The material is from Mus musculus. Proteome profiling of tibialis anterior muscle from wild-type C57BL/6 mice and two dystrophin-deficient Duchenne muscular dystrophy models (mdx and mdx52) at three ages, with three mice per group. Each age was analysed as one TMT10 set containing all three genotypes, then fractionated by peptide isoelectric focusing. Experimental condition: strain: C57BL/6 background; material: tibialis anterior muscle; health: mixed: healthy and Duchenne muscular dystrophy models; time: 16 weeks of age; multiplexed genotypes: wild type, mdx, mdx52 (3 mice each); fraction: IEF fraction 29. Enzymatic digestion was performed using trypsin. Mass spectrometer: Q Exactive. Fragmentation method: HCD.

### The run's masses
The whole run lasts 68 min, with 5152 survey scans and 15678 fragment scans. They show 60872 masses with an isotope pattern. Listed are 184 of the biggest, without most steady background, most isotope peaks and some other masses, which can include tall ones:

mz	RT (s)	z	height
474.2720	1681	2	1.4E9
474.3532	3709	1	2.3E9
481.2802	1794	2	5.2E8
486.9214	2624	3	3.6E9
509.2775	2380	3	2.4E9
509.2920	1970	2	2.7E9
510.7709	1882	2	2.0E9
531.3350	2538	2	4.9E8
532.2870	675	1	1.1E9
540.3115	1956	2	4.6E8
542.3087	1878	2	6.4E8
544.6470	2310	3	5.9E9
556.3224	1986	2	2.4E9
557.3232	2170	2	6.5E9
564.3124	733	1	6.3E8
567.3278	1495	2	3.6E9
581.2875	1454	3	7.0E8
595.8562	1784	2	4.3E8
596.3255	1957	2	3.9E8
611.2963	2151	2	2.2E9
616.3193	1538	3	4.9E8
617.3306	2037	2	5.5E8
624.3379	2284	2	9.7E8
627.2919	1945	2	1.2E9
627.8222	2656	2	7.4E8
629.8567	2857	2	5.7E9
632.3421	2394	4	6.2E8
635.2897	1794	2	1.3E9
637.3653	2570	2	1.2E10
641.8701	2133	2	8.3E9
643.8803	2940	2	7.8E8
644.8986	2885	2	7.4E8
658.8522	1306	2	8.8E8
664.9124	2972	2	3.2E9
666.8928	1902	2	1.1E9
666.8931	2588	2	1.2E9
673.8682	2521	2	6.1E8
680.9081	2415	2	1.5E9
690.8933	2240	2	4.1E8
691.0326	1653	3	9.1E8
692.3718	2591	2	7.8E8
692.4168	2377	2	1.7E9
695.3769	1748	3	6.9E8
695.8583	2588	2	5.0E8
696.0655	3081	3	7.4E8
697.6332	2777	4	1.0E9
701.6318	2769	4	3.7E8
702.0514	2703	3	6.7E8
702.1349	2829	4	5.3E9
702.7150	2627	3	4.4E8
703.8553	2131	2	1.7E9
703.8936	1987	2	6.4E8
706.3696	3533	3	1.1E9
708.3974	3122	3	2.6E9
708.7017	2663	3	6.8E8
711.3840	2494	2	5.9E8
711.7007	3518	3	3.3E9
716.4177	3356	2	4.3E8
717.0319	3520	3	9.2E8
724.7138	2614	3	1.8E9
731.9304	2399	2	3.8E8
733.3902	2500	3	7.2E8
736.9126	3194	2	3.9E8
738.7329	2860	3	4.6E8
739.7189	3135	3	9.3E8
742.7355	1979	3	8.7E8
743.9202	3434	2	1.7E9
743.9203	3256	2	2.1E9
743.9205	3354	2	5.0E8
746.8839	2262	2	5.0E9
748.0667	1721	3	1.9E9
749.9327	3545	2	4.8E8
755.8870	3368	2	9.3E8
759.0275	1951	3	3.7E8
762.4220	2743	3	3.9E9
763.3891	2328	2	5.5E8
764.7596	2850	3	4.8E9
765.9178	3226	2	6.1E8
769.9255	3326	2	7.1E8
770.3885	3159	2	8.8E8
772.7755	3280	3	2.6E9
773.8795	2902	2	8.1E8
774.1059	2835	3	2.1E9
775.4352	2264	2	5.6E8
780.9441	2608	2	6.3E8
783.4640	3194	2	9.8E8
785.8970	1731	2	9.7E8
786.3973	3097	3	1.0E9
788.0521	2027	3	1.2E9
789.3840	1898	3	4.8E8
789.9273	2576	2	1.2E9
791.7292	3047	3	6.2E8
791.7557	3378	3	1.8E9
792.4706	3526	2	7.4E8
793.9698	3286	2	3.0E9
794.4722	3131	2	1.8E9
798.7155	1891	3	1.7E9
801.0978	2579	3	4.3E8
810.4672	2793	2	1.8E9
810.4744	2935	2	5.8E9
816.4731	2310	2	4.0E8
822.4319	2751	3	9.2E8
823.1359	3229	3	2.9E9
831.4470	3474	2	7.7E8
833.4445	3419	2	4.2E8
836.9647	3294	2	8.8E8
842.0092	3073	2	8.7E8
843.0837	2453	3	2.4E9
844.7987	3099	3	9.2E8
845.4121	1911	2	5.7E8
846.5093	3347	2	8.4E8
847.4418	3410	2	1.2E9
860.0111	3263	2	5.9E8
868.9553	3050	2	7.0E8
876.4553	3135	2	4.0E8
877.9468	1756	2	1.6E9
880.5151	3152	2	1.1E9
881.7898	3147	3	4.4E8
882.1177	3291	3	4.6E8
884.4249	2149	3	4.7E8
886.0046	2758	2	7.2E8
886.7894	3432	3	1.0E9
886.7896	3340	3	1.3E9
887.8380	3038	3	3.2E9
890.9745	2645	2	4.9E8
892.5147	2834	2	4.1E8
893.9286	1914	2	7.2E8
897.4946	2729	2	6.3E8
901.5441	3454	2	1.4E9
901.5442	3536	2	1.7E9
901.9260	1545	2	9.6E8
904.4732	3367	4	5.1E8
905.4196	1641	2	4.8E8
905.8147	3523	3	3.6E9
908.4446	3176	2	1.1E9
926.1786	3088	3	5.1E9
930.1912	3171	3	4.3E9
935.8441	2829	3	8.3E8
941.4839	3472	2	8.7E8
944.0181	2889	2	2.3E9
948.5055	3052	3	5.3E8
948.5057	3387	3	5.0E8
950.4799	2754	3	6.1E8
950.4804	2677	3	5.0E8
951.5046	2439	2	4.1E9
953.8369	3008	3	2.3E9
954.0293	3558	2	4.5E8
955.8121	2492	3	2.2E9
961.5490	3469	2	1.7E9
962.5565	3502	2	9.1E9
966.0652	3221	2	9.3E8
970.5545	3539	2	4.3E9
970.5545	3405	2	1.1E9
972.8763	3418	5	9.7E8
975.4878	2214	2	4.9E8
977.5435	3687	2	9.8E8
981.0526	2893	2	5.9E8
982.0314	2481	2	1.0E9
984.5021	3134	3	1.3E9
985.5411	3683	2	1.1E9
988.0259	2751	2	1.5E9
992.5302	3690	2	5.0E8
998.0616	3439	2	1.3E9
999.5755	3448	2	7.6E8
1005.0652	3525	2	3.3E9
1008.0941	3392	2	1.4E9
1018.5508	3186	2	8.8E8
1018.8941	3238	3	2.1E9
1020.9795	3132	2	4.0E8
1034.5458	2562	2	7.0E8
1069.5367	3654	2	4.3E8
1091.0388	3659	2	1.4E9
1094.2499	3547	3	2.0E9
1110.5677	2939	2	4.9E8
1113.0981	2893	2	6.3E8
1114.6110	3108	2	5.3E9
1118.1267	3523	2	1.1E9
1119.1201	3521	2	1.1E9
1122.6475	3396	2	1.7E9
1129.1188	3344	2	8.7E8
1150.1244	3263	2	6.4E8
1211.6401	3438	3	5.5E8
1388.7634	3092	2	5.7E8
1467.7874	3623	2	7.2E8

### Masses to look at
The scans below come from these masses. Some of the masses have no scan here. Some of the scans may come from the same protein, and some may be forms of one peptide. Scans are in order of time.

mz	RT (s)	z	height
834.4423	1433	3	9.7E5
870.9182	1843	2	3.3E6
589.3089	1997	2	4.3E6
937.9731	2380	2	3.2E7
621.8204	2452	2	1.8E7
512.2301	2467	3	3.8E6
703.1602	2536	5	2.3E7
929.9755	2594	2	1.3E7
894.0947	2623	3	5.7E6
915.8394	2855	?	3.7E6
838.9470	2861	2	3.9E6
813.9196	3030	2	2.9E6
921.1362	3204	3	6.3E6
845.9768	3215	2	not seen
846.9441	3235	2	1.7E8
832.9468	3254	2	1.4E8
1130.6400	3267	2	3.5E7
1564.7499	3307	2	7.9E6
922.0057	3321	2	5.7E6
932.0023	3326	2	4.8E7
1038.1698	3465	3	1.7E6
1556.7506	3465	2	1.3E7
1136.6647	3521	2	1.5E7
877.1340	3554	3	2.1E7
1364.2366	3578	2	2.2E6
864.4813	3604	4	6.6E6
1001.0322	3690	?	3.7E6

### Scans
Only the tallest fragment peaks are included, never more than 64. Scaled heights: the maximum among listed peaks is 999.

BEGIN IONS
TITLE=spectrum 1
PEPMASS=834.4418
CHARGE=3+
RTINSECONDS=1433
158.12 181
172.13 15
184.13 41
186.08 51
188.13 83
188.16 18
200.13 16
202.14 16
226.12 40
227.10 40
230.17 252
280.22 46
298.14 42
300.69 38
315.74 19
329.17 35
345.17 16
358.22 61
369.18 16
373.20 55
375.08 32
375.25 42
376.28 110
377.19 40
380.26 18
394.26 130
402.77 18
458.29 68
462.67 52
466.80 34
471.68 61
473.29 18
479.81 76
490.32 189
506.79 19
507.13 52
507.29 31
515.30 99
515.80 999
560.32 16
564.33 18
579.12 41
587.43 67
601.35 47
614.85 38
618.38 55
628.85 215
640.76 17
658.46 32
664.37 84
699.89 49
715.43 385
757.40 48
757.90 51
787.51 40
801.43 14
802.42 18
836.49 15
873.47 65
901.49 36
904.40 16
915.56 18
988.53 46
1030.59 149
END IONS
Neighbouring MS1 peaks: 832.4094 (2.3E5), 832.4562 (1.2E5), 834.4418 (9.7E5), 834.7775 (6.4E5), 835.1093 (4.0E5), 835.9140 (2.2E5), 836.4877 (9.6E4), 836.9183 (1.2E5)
First choice: [TMT6plex]-K[TMT6plex]AEQDPEAADSGEPQNK[TMT6plex] 0.99
From: Telomeric repeat-binding factor 2-interacting protein 1 (Terf2ip, Q91VL8)
Labelled peaks: 376.28 y1 | 490.32 y2 | 618.38 y3 | 715.43 y4 | 358.22 y4^2 | 901.49 y6 | 988.53 y7 | 587.43 b1 | 658.46 b2 | 787.51 b3 | 394.26 b3^2 | 915.56 b4 | 458.29 b4^2 | 1030.59 b5 | 515.80 b5^2 | 564.33 b6^2 | 628.85 b7^2 | 664.37 b8^2 | 699.89 b9^2 | 757.40 b10^2 | 473.29 y2-NH3 | 601.35 y3-NH3 | 506.79 b5-H2O^2 | 507.29 b5-NH3^2 | 226.12 PQ internal | 227.10 PE internal | 298.14 PEA internal | 369.18 PEAA internal | 230.17 intact tag | 757.90 b10^2 13C

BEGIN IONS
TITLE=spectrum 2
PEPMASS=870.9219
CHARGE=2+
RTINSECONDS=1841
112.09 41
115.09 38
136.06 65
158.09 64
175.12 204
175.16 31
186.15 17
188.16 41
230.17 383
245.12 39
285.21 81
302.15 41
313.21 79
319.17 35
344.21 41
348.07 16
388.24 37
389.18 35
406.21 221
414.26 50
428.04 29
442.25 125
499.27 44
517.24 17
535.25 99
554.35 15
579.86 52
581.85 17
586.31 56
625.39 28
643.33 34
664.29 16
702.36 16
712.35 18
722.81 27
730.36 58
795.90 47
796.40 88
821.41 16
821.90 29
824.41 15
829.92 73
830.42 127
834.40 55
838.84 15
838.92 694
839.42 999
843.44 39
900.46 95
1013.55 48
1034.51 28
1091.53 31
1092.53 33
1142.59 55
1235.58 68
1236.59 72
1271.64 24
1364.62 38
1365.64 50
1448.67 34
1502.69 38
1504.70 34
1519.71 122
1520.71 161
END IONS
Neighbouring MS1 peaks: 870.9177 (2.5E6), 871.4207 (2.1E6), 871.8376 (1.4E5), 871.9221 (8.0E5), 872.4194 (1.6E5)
First choice: [TMT6plex]-M[Oxidation]EGSGSLGLEESGSR 0.99
From: Nuclear inhibitor of protein phosphatase 1 (Ppp1r8, Q8R3G1)
Labelled peaks: 175.12 y1 | 319.17 y3 | 406.21 y4 | 535.25 y5 | 664.29 y6 | 834.40 y8 | 1034.51 y10 | 1091.53 y11 | 1235.58 y13 | 1364.62 y14 | 158.09 y1-NH3 | 245.12 y2-NH3 | 302.15 y3-NH3 | 389.18 y4-NH3 | 517.24 y5-H2O | 442.25 b2-CH4SO | 499.27 b3-CH4SO | 586.31 b4-CH4SO | 643.33 b5-CH4SO | 730.36 b6-CH4SO | 843.44 b7-CH4SO | 900.46 b8-CH4SO | 1013.55 b9-CH4SO | 1142.59 b10-CH4SO | 1271.64 b11-CH4SO | 838.92 precursor-CH4SO^2 | 112.09 immonium R-NH3 | 230.17 intact tag | 839.42 precursor-CH4SO^2 13C | 1092.53 y11 13C | 1236.59 y13 13C

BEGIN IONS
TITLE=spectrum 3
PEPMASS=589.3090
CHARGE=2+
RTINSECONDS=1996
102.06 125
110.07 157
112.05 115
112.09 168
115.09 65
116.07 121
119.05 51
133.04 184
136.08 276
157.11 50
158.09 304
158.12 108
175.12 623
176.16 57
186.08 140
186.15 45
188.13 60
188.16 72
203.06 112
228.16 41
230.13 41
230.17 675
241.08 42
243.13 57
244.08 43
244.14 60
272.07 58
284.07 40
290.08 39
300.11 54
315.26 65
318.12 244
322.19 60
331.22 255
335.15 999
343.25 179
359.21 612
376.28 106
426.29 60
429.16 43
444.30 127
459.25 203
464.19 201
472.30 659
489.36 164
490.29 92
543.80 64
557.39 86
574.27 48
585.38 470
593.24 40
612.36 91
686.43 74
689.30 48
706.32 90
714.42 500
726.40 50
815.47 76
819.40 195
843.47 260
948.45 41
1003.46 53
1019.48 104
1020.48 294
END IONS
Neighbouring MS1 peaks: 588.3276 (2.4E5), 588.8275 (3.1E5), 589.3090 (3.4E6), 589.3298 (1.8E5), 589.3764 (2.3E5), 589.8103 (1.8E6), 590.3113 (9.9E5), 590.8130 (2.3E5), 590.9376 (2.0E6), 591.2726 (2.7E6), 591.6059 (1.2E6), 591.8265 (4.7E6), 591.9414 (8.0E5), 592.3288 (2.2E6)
First choice: [TMT6plex]-ELLEEC[Carbamidomethyl]R 0.99
From: Nocturnin (Noct, O35710)
Labelled peaks: 175.12 y1 | 335.15 y2 | 464.19 y3 | 593.24 y4 | 706.32 y5 | 819.40 y6 | 359.21 b1 | 472.30 b2 | 585.38 b3 | 714.42 b4 | 843.47 b5 | 157.11 y1-H2O | 158.09 y1-NH3 | 318.12 y2-NH3 | 689.30 y5-NH3 | 331.22 a1 | 444.30 a2 | 557.39 a3 | 686.43 a4 | 815.47 a5 | 243.13 LE internal | 272.07 EC[Carbamidomethyl]-H2O internal | 290.08 EC[Carbamidomethyl] internal | 102.06 immonium E | 112.09 immonium R-NH3 | 133.04 immonium C(cam) | 230.17 intact tag

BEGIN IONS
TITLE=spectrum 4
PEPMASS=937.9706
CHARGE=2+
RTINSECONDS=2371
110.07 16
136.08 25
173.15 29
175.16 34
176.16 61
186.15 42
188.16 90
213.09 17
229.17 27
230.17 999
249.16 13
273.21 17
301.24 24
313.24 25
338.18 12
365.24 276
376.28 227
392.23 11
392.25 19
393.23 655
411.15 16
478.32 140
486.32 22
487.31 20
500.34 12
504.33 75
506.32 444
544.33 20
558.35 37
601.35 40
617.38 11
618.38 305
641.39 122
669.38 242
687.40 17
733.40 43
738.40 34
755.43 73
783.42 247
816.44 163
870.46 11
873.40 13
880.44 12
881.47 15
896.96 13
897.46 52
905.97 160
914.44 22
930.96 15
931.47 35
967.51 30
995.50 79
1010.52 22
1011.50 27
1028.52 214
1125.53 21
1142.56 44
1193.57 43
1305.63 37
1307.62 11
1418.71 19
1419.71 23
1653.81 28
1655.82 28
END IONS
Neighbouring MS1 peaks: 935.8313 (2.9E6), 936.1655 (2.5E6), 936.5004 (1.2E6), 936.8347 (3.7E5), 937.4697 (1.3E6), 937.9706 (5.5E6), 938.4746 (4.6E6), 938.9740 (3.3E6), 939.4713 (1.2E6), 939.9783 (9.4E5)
First choice: [TMT6plex]-YLYNPDM[Oxidation]DNQK[TMT6plex] 0.99
From: Ecto-ADP-ribosyltransferase 3 (Art3, Q8R2G4)
Labelled peaks: 376.28 y1 | 504.33 y2 | 618.38 y3 | 733.40 y4 | 880.44 y5 | 393.23 b1 | 506.32 b2 | 669.38 b3 | 783.42 b4 | 995.50 b6 | 486.32 y2-H2O | 487.31 y2-NH3 | 601.35 y3-NH3 | 816.44 y5-CH4SO | 931.47 y6-CH4SO | 1028.52 y7-CH4SO | 1142.56 y8-CH4SO | 1305.63 y9-CH4SO | 1418.71 y10-CH4SO | 1193.57 b8-CH4SO | 1307.62 b9-CH4SO | 365.24 a1 | 478.32 a2 | 641.39 a3 | 755.43 a4 | 967.51 a6 | 905.97 precursor-CH4SO^2 | 213.09 PD internal | 136.08 immonium Y | 230.17 intact tag | 1419.71 y10-CH4SO 13C

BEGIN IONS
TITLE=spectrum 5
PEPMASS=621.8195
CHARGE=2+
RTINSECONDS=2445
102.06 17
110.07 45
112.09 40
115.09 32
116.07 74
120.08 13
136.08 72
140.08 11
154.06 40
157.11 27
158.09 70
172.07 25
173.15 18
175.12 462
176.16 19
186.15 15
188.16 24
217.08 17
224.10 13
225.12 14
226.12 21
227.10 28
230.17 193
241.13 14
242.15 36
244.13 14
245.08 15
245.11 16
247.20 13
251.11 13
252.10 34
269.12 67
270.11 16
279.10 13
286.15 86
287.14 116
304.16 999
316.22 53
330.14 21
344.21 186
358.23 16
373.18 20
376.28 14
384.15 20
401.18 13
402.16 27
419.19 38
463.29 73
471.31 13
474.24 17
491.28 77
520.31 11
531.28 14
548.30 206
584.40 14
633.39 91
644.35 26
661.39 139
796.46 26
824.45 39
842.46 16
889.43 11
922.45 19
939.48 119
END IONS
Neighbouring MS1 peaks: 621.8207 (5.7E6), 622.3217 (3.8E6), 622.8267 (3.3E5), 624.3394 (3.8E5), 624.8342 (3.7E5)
First choice: [TMT6plex]-NFGLYN[Deamidated]ER 0.99
From: Aspartate aminotransferase, cytoplasmic (Got1, P05201)
Labelled peaks: 175.12 y1 | 304.16 y2 | 419.19 y3 | 344.21 b1 | 491.28 b2 | 548.30 b3 | 661.39 b4 | 824.45 b5 | 939.48 b6 | 157.11 y1-H2O | 158.09 y1-NH3 | 286.15 y2-H2O | 287.14 y2-NH3 | 401.18 y3-H2O | 402.16 y3-NH3 | 531.28 b3-NH3 | 922.45 b6-NH3 | 316.22 a1 | 463.29 a2 | 520.31 a3 | 633.39 a4 | 796.46 a5 | 217.08 N[Deamidated]E-CO internal | 245.08 N[Deamidated]E internal | 279.10 YN[Deamidated] internal | 102.06 immonium E | 112.09 immonium R-NH3 | 120.08 immonium F | 136.08 immonium Y | 230.17 intact tag

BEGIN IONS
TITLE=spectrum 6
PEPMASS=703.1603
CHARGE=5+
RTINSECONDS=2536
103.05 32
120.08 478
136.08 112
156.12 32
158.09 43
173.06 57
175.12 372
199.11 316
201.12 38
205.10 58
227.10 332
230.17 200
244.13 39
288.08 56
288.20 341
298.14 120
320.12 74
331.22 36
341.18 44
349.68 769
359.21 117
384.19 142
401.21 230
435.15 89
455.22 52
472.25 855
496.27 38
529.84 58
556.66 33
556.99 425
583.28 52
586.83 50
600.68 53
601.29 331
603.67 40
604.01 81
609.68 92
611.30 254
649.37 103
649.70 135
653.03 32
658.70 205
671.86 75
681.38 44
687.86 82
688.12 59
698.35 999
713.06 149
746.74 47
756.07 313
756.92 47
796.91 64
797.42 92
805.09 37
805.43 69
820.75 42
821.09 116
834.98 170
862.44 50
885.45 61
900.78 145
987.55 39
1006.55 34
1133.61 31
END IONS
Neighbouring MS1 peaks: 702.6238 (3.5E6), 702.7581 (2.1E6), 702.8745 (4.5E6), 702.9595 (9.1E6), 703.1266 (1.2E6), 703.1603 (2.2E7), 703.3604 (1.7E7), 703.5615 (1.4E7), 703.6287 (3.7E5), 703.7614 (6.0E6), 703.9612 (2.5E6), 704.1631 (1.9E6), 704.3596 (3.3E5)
First choice: [TMT6plex]-EHDVK[TMT6plex]K[TMT6plex]EDGTFYEFGDDIPEAPER via the M+1 peak 0.99
From: Asparagine--tRNA ligase, cytoplasmic (Nars1, Q8BP47)
Labelled peaks: 175.12 y1 | 401.21 y3 | 472.25 y4 | 601.29 y5 | 698.35 y6 | 349.68 y6^2 | 359.21 b1 | 496.27 b2 | 611.30 b3 | 834.98 b8^2 | 556.99 b8^3 | 609.68 b10^3 | 987.55 b11^2 | 658.70 b11^3 | 713.06 b12^3 | 1133.61 b13^2 | 756.07 b13^3 | 805.09 b14^3 | 862.44 b16^3 | 900.78 b17^3 | 158.09 y1-NH3 | 384.19 y3-NH3 | 455.22 y4-NH3 | 583.28 y5-H2O | 331.22 a1 | 173.06 DG internal | 199.11 PE-CO internal | 205.10 FG internal | 227.10 PE internal | 288.08 GDD internal | 298.14 PEA internal | 320.12 FGD internal | 435.15 FGDD internal | 120.08 immonium F | 136.08 immonium Y | 230.17 intact tag | 805.43 b14^3 13C

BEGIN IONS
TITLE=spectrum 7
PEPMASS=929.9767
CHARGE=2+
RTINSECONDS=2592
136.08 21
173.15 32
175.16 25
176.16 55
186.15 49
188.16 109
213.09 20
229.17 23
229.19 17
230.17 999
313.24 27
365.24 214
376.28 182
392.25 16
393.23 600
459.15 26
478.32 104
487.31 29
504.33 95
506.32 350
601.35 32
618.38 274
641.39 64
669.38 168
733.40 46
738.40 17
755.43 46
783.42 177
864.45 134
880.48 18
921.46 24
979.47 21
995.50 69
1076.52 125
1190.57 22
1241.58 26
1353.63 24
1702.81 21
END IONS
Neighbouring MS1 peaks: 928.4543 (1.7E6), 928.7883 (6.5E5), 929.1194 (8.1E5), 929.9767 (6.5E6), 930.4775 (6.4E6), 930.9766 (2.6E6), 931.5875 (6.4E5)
Compared with scan 4, this peptide measures about 15.99 Da lighter. Recurring here: that scan's b2, b3, b4, b6, y1, y2, y3 and y4. Shifted by that mass: that scan's y5 to 864.45.
First choice: [TMT6plex]-YLYNPDMDNQK[TMT6plex] 0.99
From: Ecto-ADP-ribosyltransferase 3 (Art3, Q8R2G4)
Labelled peaks: 376.28 y1 | 504.33 y2 | 618.38 y3 | 733.40 y4 | 864.45 y5 | 979.47 y6 | 1076.52 y7 | 1190.57 y8 | 1353.63 y9 | 393.23 b1 | 506.32 b2 | 669.38 b3 | 783.42 b4 | 880.48 b5 | 995.50 b6 | 1241.58 b8 | 487.31 y2-NH3 | 601.35 y3-NH3 | 365.24 a1 | 478.32 a2 | 641.39 a3 | 755.43 a4 | 921.46 precursor-NH3^2 | 213.09 PD internal | 459.15 PDMD internal | 136.08 immonium Y | 230.17 intact tag

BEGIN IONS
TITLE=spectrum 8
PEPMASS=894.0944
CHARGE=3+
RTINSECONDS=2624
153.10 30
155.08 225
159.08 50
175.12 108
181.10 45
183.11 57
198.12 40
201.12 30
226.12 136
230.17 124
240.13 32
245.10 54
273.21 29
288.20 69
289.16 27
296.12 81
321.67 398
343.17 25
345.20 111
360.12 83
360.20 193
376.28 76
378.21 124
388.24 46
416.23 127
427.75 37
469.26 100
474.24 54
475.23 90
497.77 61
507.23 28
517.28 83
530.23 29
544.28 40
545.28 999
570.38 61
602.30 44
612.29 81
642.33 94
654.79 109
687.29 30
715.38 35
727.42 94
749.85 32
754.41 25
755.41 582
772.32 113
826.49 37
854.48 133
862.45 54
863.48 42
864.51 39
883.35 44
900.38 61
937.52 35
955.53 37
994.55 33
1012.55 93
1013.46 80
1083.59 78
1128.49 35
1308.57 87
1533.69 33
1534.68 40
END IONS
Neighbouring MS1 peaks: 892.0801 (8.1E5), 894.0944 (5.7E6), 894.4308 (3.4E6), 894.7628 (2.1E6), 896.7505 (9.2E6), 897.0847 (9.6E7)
First choice: none found

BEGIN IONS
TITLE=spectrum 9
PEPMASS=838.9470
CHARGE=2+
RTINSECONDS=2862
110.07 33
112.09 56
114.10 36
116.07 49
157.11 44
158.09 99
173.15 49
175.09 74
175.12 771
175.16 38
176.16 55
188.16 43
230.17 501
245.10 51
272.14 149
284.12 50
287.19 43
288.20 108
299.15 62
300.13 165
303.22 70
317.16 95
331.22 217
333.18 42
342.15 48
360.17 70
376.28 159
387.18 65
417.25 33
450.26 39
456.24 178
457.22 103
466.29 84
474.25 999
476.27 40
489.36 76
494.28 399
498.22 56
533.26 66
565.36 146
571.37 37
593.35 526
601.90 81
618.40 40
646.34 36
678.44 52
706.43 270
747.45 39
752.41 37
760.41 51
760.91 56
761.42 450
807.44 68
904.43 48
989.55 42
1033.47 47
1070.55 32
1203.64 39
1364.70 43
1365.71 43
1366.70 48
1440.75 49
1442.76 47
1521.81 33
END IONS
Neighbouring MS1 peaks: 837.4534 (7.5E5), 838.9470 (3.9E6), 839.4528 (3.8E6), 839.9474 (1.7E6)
First choice: [TMT6plex]-TYVLPADVDPW[Oxidation]R 0.70 / something unlisted 0.30
From: Heat shock protein beta-2 (Hspb2, Q99PR8), if the peptide is right
Labelled peaks: 175.12 y1 | 474.25 y3 | 331.22 b1 | 494.28 b2 | 593.35 b3 | 706.43 b4 | 989.55 b7 | 1203.64 b9 | 157.11 y1-H2O | 158.09 y1-NH3 | 360.17 y2-NH3 | 456.24 y3-H2O | 457.22 y3-NH3 | 476.27 b2-H2O | 303.22 a1 | 466.29 a2 | 565.36 a3 | 678.44 a4 | 272.14 PW[Oxidation]-CO internal | 284.12 PAD internal | 300.13 PW[Oxidation] internal | 498.22 PADVD internal | 112.09 immonium R-NH3 | 230.17 intact tag

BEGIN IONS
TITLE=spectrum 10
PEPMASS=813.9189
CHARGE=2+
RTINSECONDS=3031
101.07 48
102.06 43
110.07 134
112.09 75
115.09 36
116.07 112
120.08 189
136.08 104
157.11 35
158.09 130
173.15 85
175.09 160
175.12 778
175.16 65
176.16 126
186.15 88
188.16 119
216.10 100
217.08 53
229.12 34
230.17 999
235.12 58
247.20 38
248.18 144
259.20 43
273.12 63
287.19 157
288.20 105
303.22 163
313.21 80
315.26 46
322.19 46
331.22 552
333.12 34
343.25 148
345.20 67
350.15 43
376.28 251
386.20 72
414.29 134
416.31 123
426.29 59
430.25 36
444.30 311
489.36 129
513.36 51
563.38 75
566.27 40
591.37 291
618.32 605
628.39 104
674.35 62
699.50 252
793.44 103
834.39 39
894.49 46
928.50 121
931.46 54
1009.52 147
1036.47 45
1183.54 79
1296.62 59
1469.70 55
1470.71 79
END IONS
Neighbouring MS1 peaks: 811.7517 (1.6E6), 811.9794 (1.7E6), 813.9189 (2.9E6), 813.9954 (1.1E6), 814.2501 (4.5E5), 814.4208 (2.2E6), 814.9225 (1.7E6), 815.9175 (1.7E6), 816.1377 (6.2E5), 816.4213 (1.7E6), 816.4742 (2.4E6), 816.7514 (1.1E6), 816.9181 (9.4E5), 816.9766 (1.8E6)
First choice: [TMT6plex]-TIFW[Oxidation]TDSQLDR 0.90
From: Nidogen-1 (Nid1, P10493)
Labelled peaks: 175.12 y1 | 618.32 y5 | 834.39 y7 | 1036.47 y8 | 1183.54 y9 | 1296.62 y10 | 331.22 b1 | 444.30 b2 | 591.37 b3 | 793.44 b4 | 894.49 b5 | 1009.52 b6 | 157.11 y1-H2O | 158.09 y1-NH3 | 273.12 y2-NH3 | 386.20 y3-NH3 | 426.29 b2-H2O | 303.22 a1 | 416.31 a2 | 563.38 a3 | 216.10 SQ internal | 217.08 TD internal | 229.12 LD internal | 350.15 FW[Oxidation] internal | 101.07 immonium Q | 112.09 immonium R-NH3 | 120.08 immonium F | 230.17 intact tag

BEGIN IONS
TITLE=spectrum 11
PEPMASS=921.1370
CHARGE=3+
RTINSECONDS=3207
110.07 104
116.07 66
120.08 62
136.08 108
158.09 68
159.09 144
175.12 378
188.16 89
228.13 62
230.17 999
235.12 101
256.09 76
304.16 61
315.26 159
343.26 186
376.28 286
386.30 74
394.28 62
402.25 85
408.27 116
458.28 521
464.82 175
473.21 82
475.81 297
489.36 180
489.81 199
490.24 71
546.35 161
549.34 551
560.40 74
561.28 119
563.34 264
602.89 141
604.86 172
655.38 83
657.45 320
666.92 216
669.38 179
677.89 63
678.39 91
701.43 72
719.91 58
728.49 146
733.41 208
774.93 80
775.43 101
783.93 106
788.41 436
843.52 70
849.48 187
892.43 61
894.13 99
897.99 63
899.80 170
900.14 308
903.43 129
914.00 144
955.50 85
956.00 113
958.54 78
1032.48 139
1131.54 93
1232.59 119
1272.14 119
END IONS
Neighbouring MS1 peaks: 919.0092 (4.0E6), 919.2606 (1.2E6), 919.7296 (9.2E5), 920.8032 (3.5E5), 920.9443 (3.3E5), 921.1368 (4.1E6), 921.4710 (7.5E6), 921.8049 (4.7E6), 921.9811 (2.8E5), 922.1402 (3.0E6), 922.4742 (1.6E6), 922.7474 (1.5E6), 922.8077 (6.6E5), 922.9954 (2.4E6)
First choice: [TMT6plex]-LDK[TMT6plex]YFM[Oxidation]EQTVEDNLAWER 0.99
From: Myomesin 2 (Myom2, Q14BI5)
Labelled peaks: 175.12 y1 | 304.16 y2 | 490.24 y3 | 561.28 y4 | 788.41 y6 | 903.43 y7 | 1032.48 y8 | 1131.54 y9 | 1232.59 y10 | 343.26 b1 | 458.28 b2 | 408.27 b3^2 | 489.81 b4^2 | 563.34 b5^2 | 158.09 y1-NH3 | 473.21 y3-NH3 | 315.26 a1 | 899.80 precursor-CH4SO^3 | 120.08 immonium F | 136.08 immonium Y | 159.09 immonium W | 230.17 intact tag | 900.14 precursor-CH4SO^3 13C

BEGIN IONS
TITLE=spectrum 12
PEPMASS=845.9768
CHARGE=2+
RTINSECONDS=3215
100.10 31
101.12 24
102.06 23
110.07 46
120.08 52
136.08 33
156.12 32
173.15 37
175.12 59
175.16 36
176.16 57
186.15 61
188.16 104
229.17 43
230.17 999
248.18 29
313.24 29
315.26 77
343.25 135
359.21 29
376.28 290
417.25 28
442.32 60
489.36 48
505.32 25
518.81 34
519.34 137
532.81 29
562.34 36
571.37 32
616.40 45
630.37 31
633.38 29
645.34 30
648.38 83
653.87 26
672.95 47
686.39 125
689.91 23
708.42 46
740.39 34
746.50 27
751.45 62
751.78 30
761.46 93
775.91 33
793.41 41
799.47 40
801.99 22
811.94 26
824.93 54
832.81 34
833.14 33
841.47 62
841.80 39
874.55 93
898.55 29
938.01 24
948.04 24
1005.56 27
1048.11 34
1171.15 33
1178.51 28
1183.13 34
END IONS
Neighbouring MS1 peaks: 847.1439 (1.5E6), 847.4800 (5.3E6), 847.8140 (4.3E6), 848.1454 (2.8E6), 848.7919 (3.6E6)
First choice: [TMT6plex]-LVEDLVC[Carbamidomethyl]AGEK[TMT6plex] 0.99
From: HEAT repeat-containing protein 1 (Heatr1, G3X9B1)
Labelled peaks: 376.28 y1 | 505.32 y2 | 562.34 y3 | 633.38 y4 | 793.41 y5 | 1005.56 y7 | 343.25 b1 | 442.32 b2 | 571.37 b3 | 686.39 b4 | 799.47 b5 | 898.55 b6 | 315.26 a1 | 102.06 immonium E | 230.17 intact tag

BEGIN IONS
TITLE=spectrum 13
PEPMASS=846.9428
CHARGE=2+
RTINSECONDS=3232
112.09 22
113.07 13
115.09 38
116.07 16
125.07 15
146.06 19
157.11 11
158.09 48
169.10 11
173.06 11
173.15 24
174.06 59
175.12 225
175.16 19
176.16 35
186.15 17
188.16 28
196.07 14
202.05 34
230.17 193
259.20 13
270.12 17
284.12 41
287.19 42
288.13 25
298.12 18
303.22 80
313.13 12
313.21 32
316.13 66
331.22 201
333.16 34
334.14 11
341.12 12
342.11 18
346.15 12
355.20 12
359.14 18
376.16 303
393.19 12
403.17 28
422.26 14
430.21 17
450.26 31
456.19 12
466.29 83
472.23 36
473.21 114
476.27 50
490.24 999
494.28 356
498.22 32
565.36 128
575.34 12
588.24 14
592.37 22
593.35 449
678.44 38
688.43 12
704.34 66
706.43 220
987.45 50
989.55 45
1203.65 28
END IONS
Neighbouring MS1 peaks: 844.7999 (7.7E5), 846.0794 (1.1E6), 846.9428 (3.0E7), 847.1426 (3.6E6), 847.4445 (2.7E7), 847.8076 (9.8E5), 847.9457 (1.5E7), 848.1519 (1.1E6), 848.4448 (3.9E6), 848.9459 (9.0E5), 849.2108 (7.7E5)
First choice: [TMT6plex]-TYVLPADVDPW[Dioxidation]R 0.90
From: Heat shock protein beta-2 (Hspb2, Q99PR8)
Labelled peaks: 175.12 y1 | 393.19 y2 | 490.24 y3 | 704.34 y5 | 987.45 y8 | 331.22 b1 | 494.28 b2 | 593.35 b3 | 706.43 b4 | 989.55 b7 | 1203.65 b9 | 157.11 y1-H2O | 158.09 y1-NH3 | 376.16 y2-NH3 | 472.23 y3-H2O | 473.21 y3-NH3 | 588.24 y4-NH3 | 476.27 b2-H2O | 575.34 b3-H2O | 688.43 b4-H2O | 303.22 a1 | 466.29 a2 | 565.36 a3 | 678.44 a4 | 169.10 PA internal | 284.12 PAD internal | 288.13 PW[Dioxidation]-CO internal | 316.13 PW[Dioxidation] internal | 498.22 PADVD internal | 112.09 immonium R-NH3 | 230.17 intact tag

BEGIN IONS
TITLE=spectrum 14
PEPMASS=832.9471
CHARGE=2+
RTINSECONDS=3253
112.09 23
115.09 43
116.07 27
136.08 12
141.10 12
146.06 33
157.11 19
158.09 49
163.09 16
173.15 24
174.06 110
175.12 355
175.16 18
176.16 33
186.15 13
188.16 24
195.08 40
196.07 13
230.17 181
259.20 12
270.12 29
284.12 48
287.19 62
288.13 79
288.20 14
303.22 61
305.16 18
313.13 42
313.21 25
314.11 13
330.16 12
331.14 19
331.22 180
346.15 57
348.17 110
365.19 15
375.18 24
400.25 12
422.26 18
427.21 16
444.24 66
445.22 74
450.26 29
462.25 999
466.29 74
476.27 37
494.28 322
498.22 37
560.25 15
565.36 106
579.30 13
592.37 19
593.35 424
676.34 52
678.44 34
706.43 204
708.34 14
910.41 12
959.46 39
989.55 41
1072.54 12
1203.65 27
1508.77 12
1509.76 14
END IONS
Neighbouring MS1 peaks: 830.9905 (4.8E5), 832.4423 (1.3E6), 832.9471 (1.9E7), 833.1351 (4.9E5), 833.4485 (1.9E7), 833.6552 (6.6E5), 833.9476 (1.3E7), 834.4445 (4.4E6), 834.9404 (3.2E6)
Relative to scan 13, the neutral mass is about 27.99 Da lighter. The peaks in common include that scan's b1, b2, b3, b4, b7, b9 and y1. Moved by the same mass: that scan's y2 to 365.19, y3 to 462.25, y5 to 676.34, y8 to 959.46.
First choice: [TMT6plex]-TYVLPADVDPW[Trp->Kynurenin]R 0.90
From: Heat shock protein beta-2 (Hspb2, Q99PR8)
Labelled peaks: 175.12 y1 | 365.19 y2 | 462.25 y3 | 676.34 y5 | 959.46 y8 | 1072.54 y9 | 331.22 b1 | 494.28 b2 | 593.35 b3 | 706.43 b4 | 989.55 b7 | 1203.65 b9 | 157.11 y1-H2O | 158.09 y1-NH3 | 348.17 y2-NH3 | 444.24 y3-H2O | 445.22 y3-NH3 | 560.25 y4-NH3 | 476.27 b2-H2O | 303.22 a1 | 466.29 a2 | 565.36 a3 | 678.44 a4 | 284.12 PAD internal | 288.13 PW[Trp->Kynurenin] internal | 498.22 PADVD internal | 112.09 immonium R-NH3 | 136.08 immonium Y | 230.17 intact tag

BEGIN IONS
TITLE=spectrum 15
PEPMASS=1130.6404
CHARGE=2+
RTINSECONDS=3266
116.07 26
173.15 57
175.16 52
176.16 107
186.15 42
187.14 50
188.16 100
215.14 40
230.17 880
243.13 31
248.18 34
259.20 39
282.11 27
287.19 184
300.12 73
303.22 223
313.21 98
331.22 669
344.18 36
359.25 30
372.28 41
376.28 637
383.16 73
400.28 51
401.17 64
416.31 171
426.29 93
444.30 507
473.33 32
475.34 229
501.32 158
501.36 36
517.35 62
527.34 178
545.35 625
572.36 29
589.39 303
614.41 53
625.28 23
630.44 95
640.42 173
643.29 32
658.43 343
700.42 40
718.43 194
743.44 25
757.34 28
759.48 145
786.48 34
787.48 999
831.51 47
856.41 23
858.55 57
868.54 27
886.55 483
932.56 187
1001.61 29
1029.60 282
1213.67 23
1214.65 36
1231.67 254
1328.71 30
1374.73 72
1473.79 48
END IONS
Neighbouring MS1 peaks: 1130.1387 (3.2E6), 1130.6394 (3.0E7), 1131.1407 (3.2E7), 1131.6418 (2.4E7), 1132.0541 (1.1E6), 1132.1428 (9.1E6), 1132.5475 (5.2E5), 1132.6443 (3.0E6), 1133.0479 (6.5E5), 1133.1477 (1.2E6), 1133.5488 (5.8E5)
First choice: [TMT6plex]-TITLEVE[Methyl]PSDTIENVK[TMT6plex] 0.90
From: KxDL motif-containing protein 1 (Kxd1, E9Q4P0) (or a close relative)
Labelled peaks: 376.28 y1 | 475.34 y2 | 589.39 y3 | 718.43 y4 | 831.51 y5 | 932.56 y6 | 1231.67 y9 | 1374.73 y10 | 1473.79 y11 | 331.22 b1 | 444.30 b2 | 545.35 b3 | 658.43 b4 | 787.48 b5 | 886.55 b6 | 1029.60 b7 | 1328.71 b10 | 359.25 y1-NH3 | 572.36 y3-NH3 | 700.42 y4-H2O | 1214.65 y9-NH3 | 426.29 b2-H2O | 527.34 b3-H2O | 640.42 b4-H2O | 868.54 b6-H2O | 303.22 a1 | 416.31 a2 | 517.35 a3 | 630.44 a4 | 759.48 a5 | 858.55 a6 | 1001.61 a7 | 187.14 IT-CO internal | 215.14 IT internal | 243.13 LE internal | 282.11 PSD-H2O internal | 300.12 PSD internal | 344.18 TLE internal | 401.17 PSDT internal | 643.29 PSDTIE internal | 230.17 intact tag

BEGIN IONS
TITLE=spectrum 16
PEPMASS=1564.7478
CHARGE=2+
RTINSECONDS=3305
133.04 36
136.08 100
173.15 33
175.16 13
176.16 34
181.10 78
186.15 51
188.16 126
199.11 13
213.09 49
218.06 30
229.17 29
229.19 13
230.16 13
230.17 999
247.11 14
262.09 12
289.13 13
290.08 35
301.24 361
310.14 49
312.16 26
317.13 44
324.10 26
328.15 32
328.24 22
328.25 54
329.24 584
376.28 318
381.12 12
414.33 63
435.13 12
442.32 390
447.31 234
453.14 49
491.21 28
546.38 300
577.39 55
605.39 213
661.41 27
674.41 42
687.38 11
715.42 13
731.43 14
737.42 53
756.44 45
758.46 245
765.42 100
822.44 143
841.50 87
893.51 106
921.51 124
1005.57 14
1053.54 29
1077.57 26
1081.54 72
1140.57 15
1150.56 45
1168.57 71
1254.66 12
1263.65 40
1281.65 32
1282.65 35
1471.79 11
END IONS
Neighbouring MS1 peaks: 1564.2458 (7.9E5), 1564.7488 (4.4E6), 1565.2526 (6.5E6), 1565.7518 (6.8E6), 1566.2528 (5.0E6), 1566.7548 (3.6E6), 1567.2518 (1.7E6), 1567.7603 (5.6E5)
First choice: [TMT6plex]-VLYC[Carbamidomethyl]GVC[Carbamidomethyl]SLPTEYC[Carbamidomethyl]EYM[Oxidation]PDVAK[TMT6plex] 0.99
From: Density-regulated protein (Denr, Q9CQJ6)
Labelled peaks: 376.28 y1 | 447.31 y2 | 546.38 y3 | 661.41 y4 | 758.46 y5 | 329.24 b1 | 442.32 b2 | 605.39 b3 | 765.42 b4 | 822.44 b5 | 921.51 b6 | 1081.54 b7 | 1168.57 b8 | 1281.65 b9 | 841.50 y6-CH4SO | 1150.56 b8-H2O | 1263.65 b9-H2O | 301.24 a1 | 414.33 a2 | 577.39 a3 | 737.42 a4 | 893.51 a6 | 1053.54 a7 | 1140.57 a8 | 181.10 PT-H2O internal | 199.11 PT internal | 213.09 PD internal | 218.06 C[Carbamidomethyl]G internal | 262.09 C[Carbamidomethyl]E-CO internal | 290.08 C[Carbamidomethyl]E internal | 310.14 PTE-H2O internal | 312.16 PDV internal | 317.13 C[Carbamidomethyl]GV internal | 324.10 YC[Carbamidomethyl] internal | 328.15 PTE internal | 381.12 YC[Carbamidomethyl]G internal | 435.13 EYC[Carbamidomethyl]-H2O internal | 453.14 EYC[Carbamidomethyl] internal | 491.21 PTEY internal | 133.04 immonium C(cam) | 136.08 immonium Y | 230.17 intact tag | 1282.65 b9 13C

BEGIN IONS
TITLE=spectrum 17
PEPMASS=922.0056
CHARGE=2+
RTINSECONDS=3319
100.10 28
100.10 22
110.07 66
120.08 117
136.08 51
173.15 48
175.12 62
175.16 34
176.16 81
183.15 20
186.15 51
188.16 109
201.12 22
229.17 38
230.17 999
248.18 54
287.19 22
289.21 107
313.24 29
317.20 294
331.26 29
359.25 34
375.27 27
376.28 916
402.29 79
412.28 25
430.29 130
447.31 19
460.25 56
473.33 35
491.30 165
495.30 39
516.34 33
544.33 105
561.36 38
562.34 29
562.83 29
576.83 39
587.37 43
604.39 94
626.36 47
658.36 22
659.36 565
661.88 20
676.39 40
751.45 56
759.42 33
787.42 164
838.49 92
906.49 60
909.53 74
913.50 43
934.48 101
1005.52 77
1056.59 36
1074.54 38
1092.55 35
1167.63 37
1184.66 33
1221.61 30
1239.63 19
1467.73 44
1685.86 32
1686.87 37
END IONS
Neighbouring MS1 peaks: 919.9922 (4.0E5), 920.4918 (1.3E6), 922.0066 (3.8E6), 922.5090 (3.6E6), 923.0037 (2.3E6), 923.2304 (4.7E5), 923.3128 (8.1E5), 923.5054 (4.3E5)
First choice: [TMT6plex]-SLNN[Deamidated]QFASFIDK[TMT6plex] 0.99
From: Keratin, type II cytoskeletal 1 (KRT1, P04264, Homo sapiens) (or a close relative), a common contaminant
Labelled peaks: 376.28 y1 | 491.30 y2 | 604.39 y3 | 751.45 y4 | 838.49 y5 | 909.53 y6 | 1056.59 y7 | 1184.66 y8 | 317.20 b1 | 430.29 b2 | 544.33 b3 | 659.36 b4 | 787.42 b5 | 934.48 b6 | 1005.52 b7 | 1092.55 b8 | 1239.63 b9 | 1467.73 b11 | 359.25 y1-NH3 | 1167.63 y8-NH3 | 412.28 b2-H2O | 1074.54 b8-H2O | 1221.61 b9-H2O | 289.21 a1 | 402.29 a2 | 516.34 a3 | 759.42 a5 | 906.49 a6 | 913.50 precursor-NH3^2 | 120.08 immonium F | 230.17 intact tag

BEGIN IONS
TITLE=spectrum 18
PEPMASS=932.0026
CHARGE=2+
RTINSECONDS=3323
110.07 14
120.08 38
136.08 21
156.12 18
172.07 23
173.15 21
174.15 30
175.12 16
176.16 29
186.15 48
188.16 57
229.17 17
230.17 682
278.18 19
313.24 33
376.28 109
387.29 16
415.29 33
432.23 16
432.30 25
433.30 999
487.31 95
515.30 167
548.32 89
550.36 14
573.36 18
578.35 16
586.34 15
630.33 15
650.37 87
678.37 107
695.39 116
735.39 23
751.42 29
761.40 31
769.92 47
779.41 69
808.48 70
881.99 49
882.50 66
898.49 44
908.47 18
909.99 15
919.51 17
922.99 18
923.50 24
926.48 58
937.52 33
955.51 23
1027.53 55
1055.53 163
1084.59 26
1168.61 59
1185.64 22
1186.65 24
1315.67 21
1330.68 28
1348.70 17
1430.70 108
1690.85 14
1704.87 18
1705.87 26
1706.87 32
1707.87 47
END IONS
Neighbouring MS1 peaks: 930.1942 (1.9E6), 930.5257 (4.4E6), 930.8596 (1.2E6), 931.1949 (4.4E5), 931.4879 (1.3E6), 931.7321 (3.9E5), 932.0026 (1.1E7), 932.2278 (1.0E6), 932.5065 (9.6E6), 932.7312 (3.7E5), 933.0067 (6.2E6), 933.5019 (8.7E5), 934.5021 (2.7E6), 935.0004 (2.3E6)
First choice: [TMT6plex]-GK[Succinyl]YTFEIFDGK[TMT6plex] 0.90
From: Myomesin 2 (Myom2, Q14BI5)
Labelled peaks: 376.28 y1 | 433.30 y2 | 548.32 y3 | 695.39 y4 | 808.48 y5 | 937.52 y6 | 1084.59 y7 | 1185.64 y8 | 1348.70 y9 | 515.30 b2 | 678.37 b3 | 779.41 b4 | 926.48 b5 | 1055.53 b6 | 1168.61 b7 | 1315.67 b8 | 1430.70 b9 | 415.29 y2-H2O | 919.51 y6-H2O | 1330.68 y9-H2O | 761.40 b4-H2O | 908.47 b5-H2O | 487.31 a2 | 650.37 a3 | 751.42 a4 | 898.49 a5 | 1027.53 a6 | 922.99 precursor-H2O^2 | 120.08 immonium F | 136.08 immonium Y | 230.17 intact tag | 923.50 precursor-H2O^2 13C | 1186.65 y8 13C

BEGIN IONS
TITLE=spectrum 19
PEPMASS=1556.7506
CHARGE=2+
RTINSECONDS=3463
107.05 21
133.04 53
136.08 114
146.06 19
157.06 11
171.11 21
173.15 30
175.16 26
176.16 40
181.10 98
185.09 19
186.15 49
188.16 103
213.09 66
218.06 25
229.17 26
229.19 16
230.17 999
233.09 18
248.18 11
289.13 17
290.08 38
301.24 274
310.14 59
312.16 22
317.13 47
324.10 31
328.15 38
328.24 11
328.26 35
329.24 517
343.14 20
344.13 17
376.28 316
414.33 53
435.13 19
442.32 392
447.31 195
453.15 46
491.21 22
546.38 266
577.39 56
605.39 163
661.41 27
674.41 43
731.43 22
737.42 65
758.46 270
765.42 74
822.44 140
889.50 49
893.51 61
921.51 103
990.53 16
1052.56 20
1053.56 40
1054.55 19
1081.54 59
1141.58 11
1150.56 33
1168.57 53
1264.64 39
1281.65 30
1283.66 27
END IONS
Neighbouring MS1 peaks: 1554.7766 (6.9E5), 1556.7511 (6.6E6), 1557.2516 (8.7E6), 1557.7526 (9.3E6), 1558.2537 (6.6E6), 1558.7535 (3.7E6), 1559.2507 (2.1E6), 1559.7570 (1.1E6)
Relative to scan 16, this peptide measures about 15.99 Da lighter. Shared peaks include scan 16's b7, b8, b9, y1, y2, y3, y4 and y5.
First choice: [TMT6plex]-VLYC[Carbamidomethyl]GVC[Carbamidomethyl]SLPTEYC[Carbamidomethyl]EYMPDVAK[TMT6plex] 0.99
From: Density-regulated protein (Denr, Q9CQJ6)
Labelled peaks: 376.28 y1 | 447.31 y2 | 546.38 y3 | 661.41 y4 | 758.46 y5 | 889.50 y6 | 1052.56 y7 | 329.24 b1 | 442.32 b2 | 605.39 b3 | 765.42 b4 | 822.44 b5 | 921.51 b6 | 1081.54 b7 | 1168.57 b8 | 1281.65 b9 | 1150.56 b8-H2O | 301.24 a1 | 414.33 a2 | 577.39 a3 | 737.42 a4 | 893.51 a6 | 171.11 VA internal | 185.09 PD-CO internal | 213.09 PD internal | 218.06 C[Carbamidomethyl]G internal | 290.08 C[Carbamidomethyl]E internal | 310.14 PTE-H2O internal | 312.16 PDV internal | 317.13 C[Carbamidomethyl]GV internal | 324.10 YC[Carbamidomethyl] internal | 328.15 PTE internal | 344.13 MPD internal | 435.13 EYC[Carbamidomethyl]-H2O internal | 453.15 EYC[Carbamidomethyl] internal | 491.21 PTEY internal | 133.04 immonium C(cam) | 136.08 immonium Y | 230.17 intact tag

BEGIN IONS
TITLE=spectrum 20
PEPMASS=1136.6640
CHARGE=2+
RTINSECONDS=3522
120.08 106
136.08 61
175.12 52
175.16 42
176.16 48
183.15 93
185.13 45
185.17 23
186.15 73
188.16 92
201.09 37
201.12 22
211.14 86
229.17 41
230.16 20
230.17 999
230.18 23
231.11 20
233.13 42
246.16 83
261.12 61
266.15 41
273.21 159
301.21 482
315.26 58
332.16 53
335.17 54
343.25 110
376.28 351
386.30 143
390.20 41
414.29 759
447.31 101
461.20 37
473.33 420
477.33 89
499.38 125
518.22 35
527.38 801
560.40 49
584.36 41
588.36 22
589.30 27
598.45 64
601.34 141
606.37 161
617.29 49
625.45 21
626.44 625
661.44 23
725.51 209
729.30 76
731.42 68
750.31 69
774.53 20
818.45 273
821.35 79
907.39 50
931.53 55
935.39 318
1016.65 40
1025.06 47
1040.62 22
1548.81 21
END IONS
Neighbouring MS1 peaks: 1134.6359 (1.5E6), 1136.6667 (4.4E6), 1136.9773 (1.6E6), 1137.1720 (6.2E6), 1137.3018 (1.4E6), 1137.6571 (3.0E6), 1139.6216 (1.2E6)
First choice: [TMT6plex]-ALIVVPYAEGVIPDETK[TMT6plex] 0.95
From: Serine and arginine-rich splicing factor 11 (Srsf11, E9Q6E5)
Labelled peaks: 376.28 y1 | 477.33 y2 | 606.37 y3 | 818.45 y5 | 931.53 y6 | 301.21 b1 | 414.29 b2 | 527.38 b3 | 626.44 b4 | 725.51 b5 | 588.36 y3-H2O | 273.21 a1 | 386.30 a2 | 499.38 a3 | 598.45 a4 | 183.15 IP-CO internal | 201.09 AE internal | 211.14 IP internal | 233.13 PY-CO internal | 261.12 PY internal | 332.16 PYA internal | 461.20 PYAE internal | 518.22 PYAEG internal | 617.29 PYAEGV internal | 136.08 immonium Y | 230.17 intact tag

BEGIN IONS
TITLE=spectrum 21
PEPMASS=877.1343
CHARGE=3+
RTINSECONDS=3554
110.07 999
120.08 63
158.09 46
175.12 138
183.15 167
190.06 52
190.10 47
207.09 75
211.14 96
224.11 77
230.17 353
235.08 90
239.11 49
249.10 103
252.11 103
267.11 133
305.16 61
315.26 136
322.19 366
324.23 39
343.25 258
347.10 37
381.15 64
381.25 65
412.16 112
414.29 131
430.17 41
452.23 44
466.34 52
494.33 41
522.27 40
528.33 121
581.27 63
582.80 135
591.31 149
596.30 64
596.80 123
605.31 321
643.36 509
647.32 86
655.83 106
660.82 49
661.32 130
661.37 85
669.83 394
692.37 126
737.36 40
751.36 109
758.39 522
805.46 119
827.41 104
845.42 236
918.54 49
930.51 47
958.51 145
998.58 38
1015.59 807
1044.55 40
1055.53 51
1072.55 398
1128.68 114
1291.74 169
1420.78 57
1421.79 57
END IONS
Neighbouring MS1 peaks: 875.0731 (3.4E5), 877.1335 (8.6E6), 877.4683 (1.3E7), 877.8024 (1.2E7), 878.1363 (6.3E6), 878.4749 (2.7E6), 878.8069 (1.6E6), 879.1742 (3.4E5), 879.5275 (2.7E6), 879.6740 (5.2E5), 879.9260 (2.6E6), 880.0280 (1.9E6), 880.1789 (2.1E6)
First choice: [TMT6plex]-IANDN[Deamidated]SLNHEYLPILGLAEFR 0.99
From: Aspartate aminotransferase, cytoplasmic (Got1, P05201)
Labelled peaks: 175.12 y1 | 322.19 y2 | 522.27 y4 | 692.37 y6 | 805.46 y7 | 918.54 y8 | 1015.59 y9 | 1128.68 y10 | 1291.74 y11 | 1420.78 y12 | 343.25 b1 | 414.29 b2 | 528.33 b3 | 643.36 b4 | 758.39 b5 | 845.42 b6 | 958.51 b7 | 1072.55 b8 | 605.31 b9^2 | 669.83 b10^2 | 751.36 b11^2 | 158.09 y1-NH3 | 305.16 y2-NH3 | 827.41 b6-H2O | 1055.53 b8-NH3 | 596.30 b9-H2O^2 | 596.80 b9-NH3^2 | 660.82 b10-H2O^2 | 661.32 b10-NH3^2 | 315.26 a1 | 930.51 a7 | 1044.55 a8 | 183.15 LP-CO internal | 211.14 LP internal | 224.11 NH-CO internal | 239.11 HE-CO internal | 249.10 HE-H2O internal | 252.11 NH internal | 267.11 HE internal | 324.23 LPI internal | 381.15 NHE internal | 381.25 PILG internal | 412.16 HEY-H2O internal | 430.17 HEY internal | 452.23 SLNH internal | 494.33 PILGL internal | 110.07 immonium H | 120.08 immonium F | 230.17 intact tag | 1421.79 y12 13C

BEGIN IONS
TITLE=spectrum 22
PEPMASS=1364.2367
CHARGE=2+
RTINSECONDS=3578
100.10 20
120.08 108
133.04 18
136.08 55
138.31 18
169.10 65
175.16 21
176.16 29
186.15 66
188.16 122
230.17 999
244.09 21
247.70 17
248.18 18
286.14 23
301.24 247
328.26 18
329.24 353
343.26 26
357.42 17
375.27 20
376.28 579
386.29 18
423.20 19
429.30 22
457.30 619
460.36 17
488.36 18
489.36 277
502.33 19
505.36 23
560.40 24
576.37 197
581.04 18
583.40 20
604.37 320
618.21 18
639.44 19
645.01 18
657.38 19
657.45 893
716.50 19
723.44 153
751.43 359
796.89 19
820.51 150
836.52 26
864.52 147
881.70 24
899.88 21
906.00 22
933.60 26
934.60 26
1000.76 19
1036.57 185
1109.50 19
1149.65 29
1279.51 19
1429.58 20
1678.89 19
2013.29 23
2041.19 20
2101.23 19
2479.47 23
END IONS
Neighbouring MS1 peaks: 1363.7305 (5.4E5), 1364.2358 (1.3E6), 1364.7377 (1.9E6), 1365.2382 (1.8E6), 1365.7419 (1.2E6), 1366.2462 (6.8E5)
First choice: [TMT6plex]-VQFFIGDLC[Carbamidomethyl]NQQDLYPALK[TMT6plex] 0.99
From: Sterol-4-alpha-carboxylate 3-dehydrogenase, decarboxylating (Nsdhl, Q9R1J0)
Labelled peaks: 376.28 y1 | 489.36 y2 | 560.40 y3 | 657.45 y4 | 820.51 y5 | 933.60 y6 | 329.24 b1 | 457.30 b2 | 604.37 b3 | 751.43 b4 | 864.52 b5 | 1036.57 b7 | 1149.65 b8 | 639.44 y4-H2O | 301.24 a1 | 429.30 a2 | 576.37 a3 | 723.44 a4 | 836.52 a5 | 169.10 PA internal | 244.09 QD internal | 286.14 IGD internal | 423.20 QFF internal | 120.08 immonium F | 133.04 immonium C(cam) | 136.08 immonium Y | 230.17 intact tag | 934.60 y6 13C

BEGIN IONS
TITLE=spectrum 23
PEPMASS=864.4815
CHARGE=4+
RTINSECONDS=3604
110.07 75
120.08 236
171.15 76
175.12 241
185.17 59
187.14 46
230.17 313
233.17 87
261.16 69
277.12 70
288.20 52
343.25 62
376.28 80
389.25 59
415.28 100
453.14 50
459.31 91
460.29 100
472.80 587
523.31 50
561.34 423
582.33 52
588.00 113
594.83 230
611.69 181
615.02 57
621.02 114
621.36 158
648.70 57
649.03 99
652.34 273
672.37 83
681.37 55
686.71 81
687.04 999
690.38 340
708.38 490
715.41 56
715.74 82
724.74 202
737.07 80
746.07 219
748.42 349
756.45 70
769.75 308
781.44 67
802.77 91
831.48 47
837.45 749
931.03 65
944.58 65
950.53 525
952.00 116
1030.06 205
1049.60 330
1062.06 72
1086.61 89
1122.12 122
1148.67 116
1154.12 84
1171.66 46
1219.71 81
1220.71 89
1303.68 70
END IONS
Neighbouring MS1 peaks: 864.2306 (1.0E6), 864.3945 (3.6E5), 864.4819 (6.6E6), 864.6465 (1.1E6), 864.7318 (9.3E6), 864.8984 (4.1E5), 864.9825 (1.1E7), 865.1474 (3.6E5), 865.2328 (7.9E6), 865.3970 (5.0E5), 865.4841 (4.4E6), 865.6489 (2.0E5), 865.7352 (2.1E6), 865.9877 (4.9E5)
First choice: [TMT6plex]-IK[TMT6plex]EDEDDK[TMT6plex]TVM[Oxidation]DLAVVLFETATLR 0.99
From: Endoplasmin (Hsp90b1, P08113)
Labelled peaks: 175.12 y1 | 288.20 y2 | 389.25 y3 | 460.29 y4 | 561.34 y5 | 690.38 y6 | 837.45 y7 | 950.53 y8 | 1049.60 y9 | 1148.67 y10 | 1219.71 y11 | 343.25 b1 | 415.28 b3^2 | 944.58 b4 | 472.80 b4^2 | 594.83 b6^2 | 1303.68 b7 | 652.34 b7^2 | 588.00 b9^3 | 931.03 b10^2 | 621.02 b10^3 | 1062.06 b12^2 | 708.38 b12^3 | 746.07 b13^3 | 1154.12 b14^2 | 769.75 b14^3 | 802.77 b15^3 | 672.37 y6-H2O | 715.41 y13-H2O^2 | 233.17 LF-CO internal | 261.16 LF internal | 277.12 FE internal | 459.31 K[TMT6plex]T internal | 120.08 immonium F | 230.17 intact tag | 621.36 b10^3 13C | 1220.71 y11 13C

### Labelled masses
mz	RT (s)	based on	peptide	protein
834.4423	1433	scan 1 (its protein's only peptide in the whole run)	[TMT6plex]-K[TMT6plex]AEQDPEAADSGEPQNK[TMT6plex]	Terf2ip (rests on one peptide)
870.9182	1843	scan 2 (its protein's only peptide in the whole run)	[TMT6plex]-M[Oxidation]EGSGSLGLEESGSR	Ppp1r8 (rests on one peptide)
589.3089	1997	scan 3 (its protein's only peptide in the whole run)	[TMT6plex]-ELLEEC[Carbamidomethyl]R	Noct (rests on one peptide)
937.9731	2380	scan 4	[TMT6plex]-YLYNPDM[Oxidation]DNQK[TMT6plex]	Art3
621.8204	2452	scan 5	[TMT6plex]-NFGLYN[Deamidated]ER	Got1
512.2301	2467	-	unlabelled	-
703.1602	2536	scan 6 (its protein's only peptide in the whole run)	[TMT6plex]-EHDVK[TMT6plex]K[TMT6plex]EDGTFYEFGDDIPEAPER via the M+1 peak	Nars1 (rests on one peptide)
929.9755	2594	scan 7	[TMT6plex]-YLYNPDMDNQK[TMT6plex]	Art3
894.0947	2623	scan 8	unlabelled	-
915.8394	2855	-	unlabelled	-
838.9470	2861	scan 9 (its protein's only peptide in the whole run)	[TMT6plex]-TYVLPADVDPW[Oxidation]R (uncertain)	Hspb2, if the peptide is right (rests on one peptide)
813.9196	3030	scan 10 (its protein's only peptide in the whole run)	[TMT6plex]-TIFW[Oxidation]TDSQLDR	Nid1 (rests on one peptide)
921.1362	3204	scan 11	[TMT6plex]-LDK[TMT6plex]YFM[Oxidation]EQTVEDNLAWER	Myom2
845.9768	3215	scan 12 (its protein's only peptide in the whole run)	[TMT6plex]-LVEDLVC[Carbamidomethyl]AGEK[TMT6plex]	Heatr1 (rests on one peptide)
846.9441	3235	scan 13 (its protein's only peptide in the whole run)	[TMT6plex]-TYVLPADVDPW[Dioxidation]R	Hspb2 (rests on one peptide)
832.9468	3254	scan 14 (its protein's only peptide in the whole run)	[TMT6plex]-TYVLPADVDPW[Trp->Kynurenin]R	Hspb2 (rests on one peptide)
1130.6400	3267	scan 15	[TMT6plex]-TITLEVE[Methyl]PSDTIENVK[TMT6plex]	Kxd1 (or a close relative)
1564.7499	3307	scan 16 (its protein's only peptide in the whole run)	[TMT6plex]-VLYC[Carbamidomethyl]GVC[Carbamidomethyl]SLPTEYC[Carbamidomethyl]EYM[Oxidation]PDVAK[TMT6plex]	Denr (rests on one peptide)
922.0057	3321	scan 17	[TMT6plex]-SLNN[Deamidated]QFASFIDK[TMT6plex]	KRT1 of Homo sapiens (or a close relative), a contaminant
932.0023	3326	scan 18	[TMT6plex]-GK[Succinyl]YTFEIFDGK[TMT6plex]	Myom2
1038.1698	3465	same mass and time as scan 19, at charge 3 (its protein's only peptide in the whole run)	[TMT6plex]-VLYC[Carbamidomethyl]GVC[Carbamidomethyl]SLPTEYC[Carbamidomethyl]EYMPDVAK[TMT6plex]	Denr (rests on one peptide)
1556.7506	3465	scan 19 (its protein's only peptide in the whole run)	[TMT6plex]-VLYC[Carbamidomethyl]GVC[Carbamidomethyl]SLPTEYC[Carbamidomethyl]EYMPDVAK[TMT6plex]	Denr (rests on one peptide)
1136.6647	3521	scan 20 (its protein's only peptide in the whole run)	[TMT6plex]-ALIVVPYAEGVIPDETK[TMT6plex]	Srsf11 (rests on one peptide)
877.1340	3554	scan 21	[TMT6plex]-IANDN[Deamidated]SLNHEYLPILGLAEFR	Got1
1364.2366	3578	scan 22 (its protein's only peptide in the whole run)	[TMT6plex]-VQFFIGDLC[Carbamidomethyl]NQQDLYPALK[TMT6plex]	Nsdhl (rests on one peptide)
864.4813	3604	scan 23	[TMT6plex]-IK[TMT6plex]EDEDDK[TMT6plex]TVM[Oxidation]DLAVVLFETATLR	Hsp90b1
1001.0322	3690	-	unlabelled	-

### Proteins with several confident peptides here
- Scans 5 and 21: 2 peptides of Aspartate aminotransferase, cytoplasmic (Got1, P05201). These scans cover residues 61-81 and 260-267 of its 413 residues.
- Scans 11 and 18: 2 peptides of Myomesin 2 (Myom2, Q14BI5). These scans cover residues 126-143 and 1299-1309 of its 1463 residues.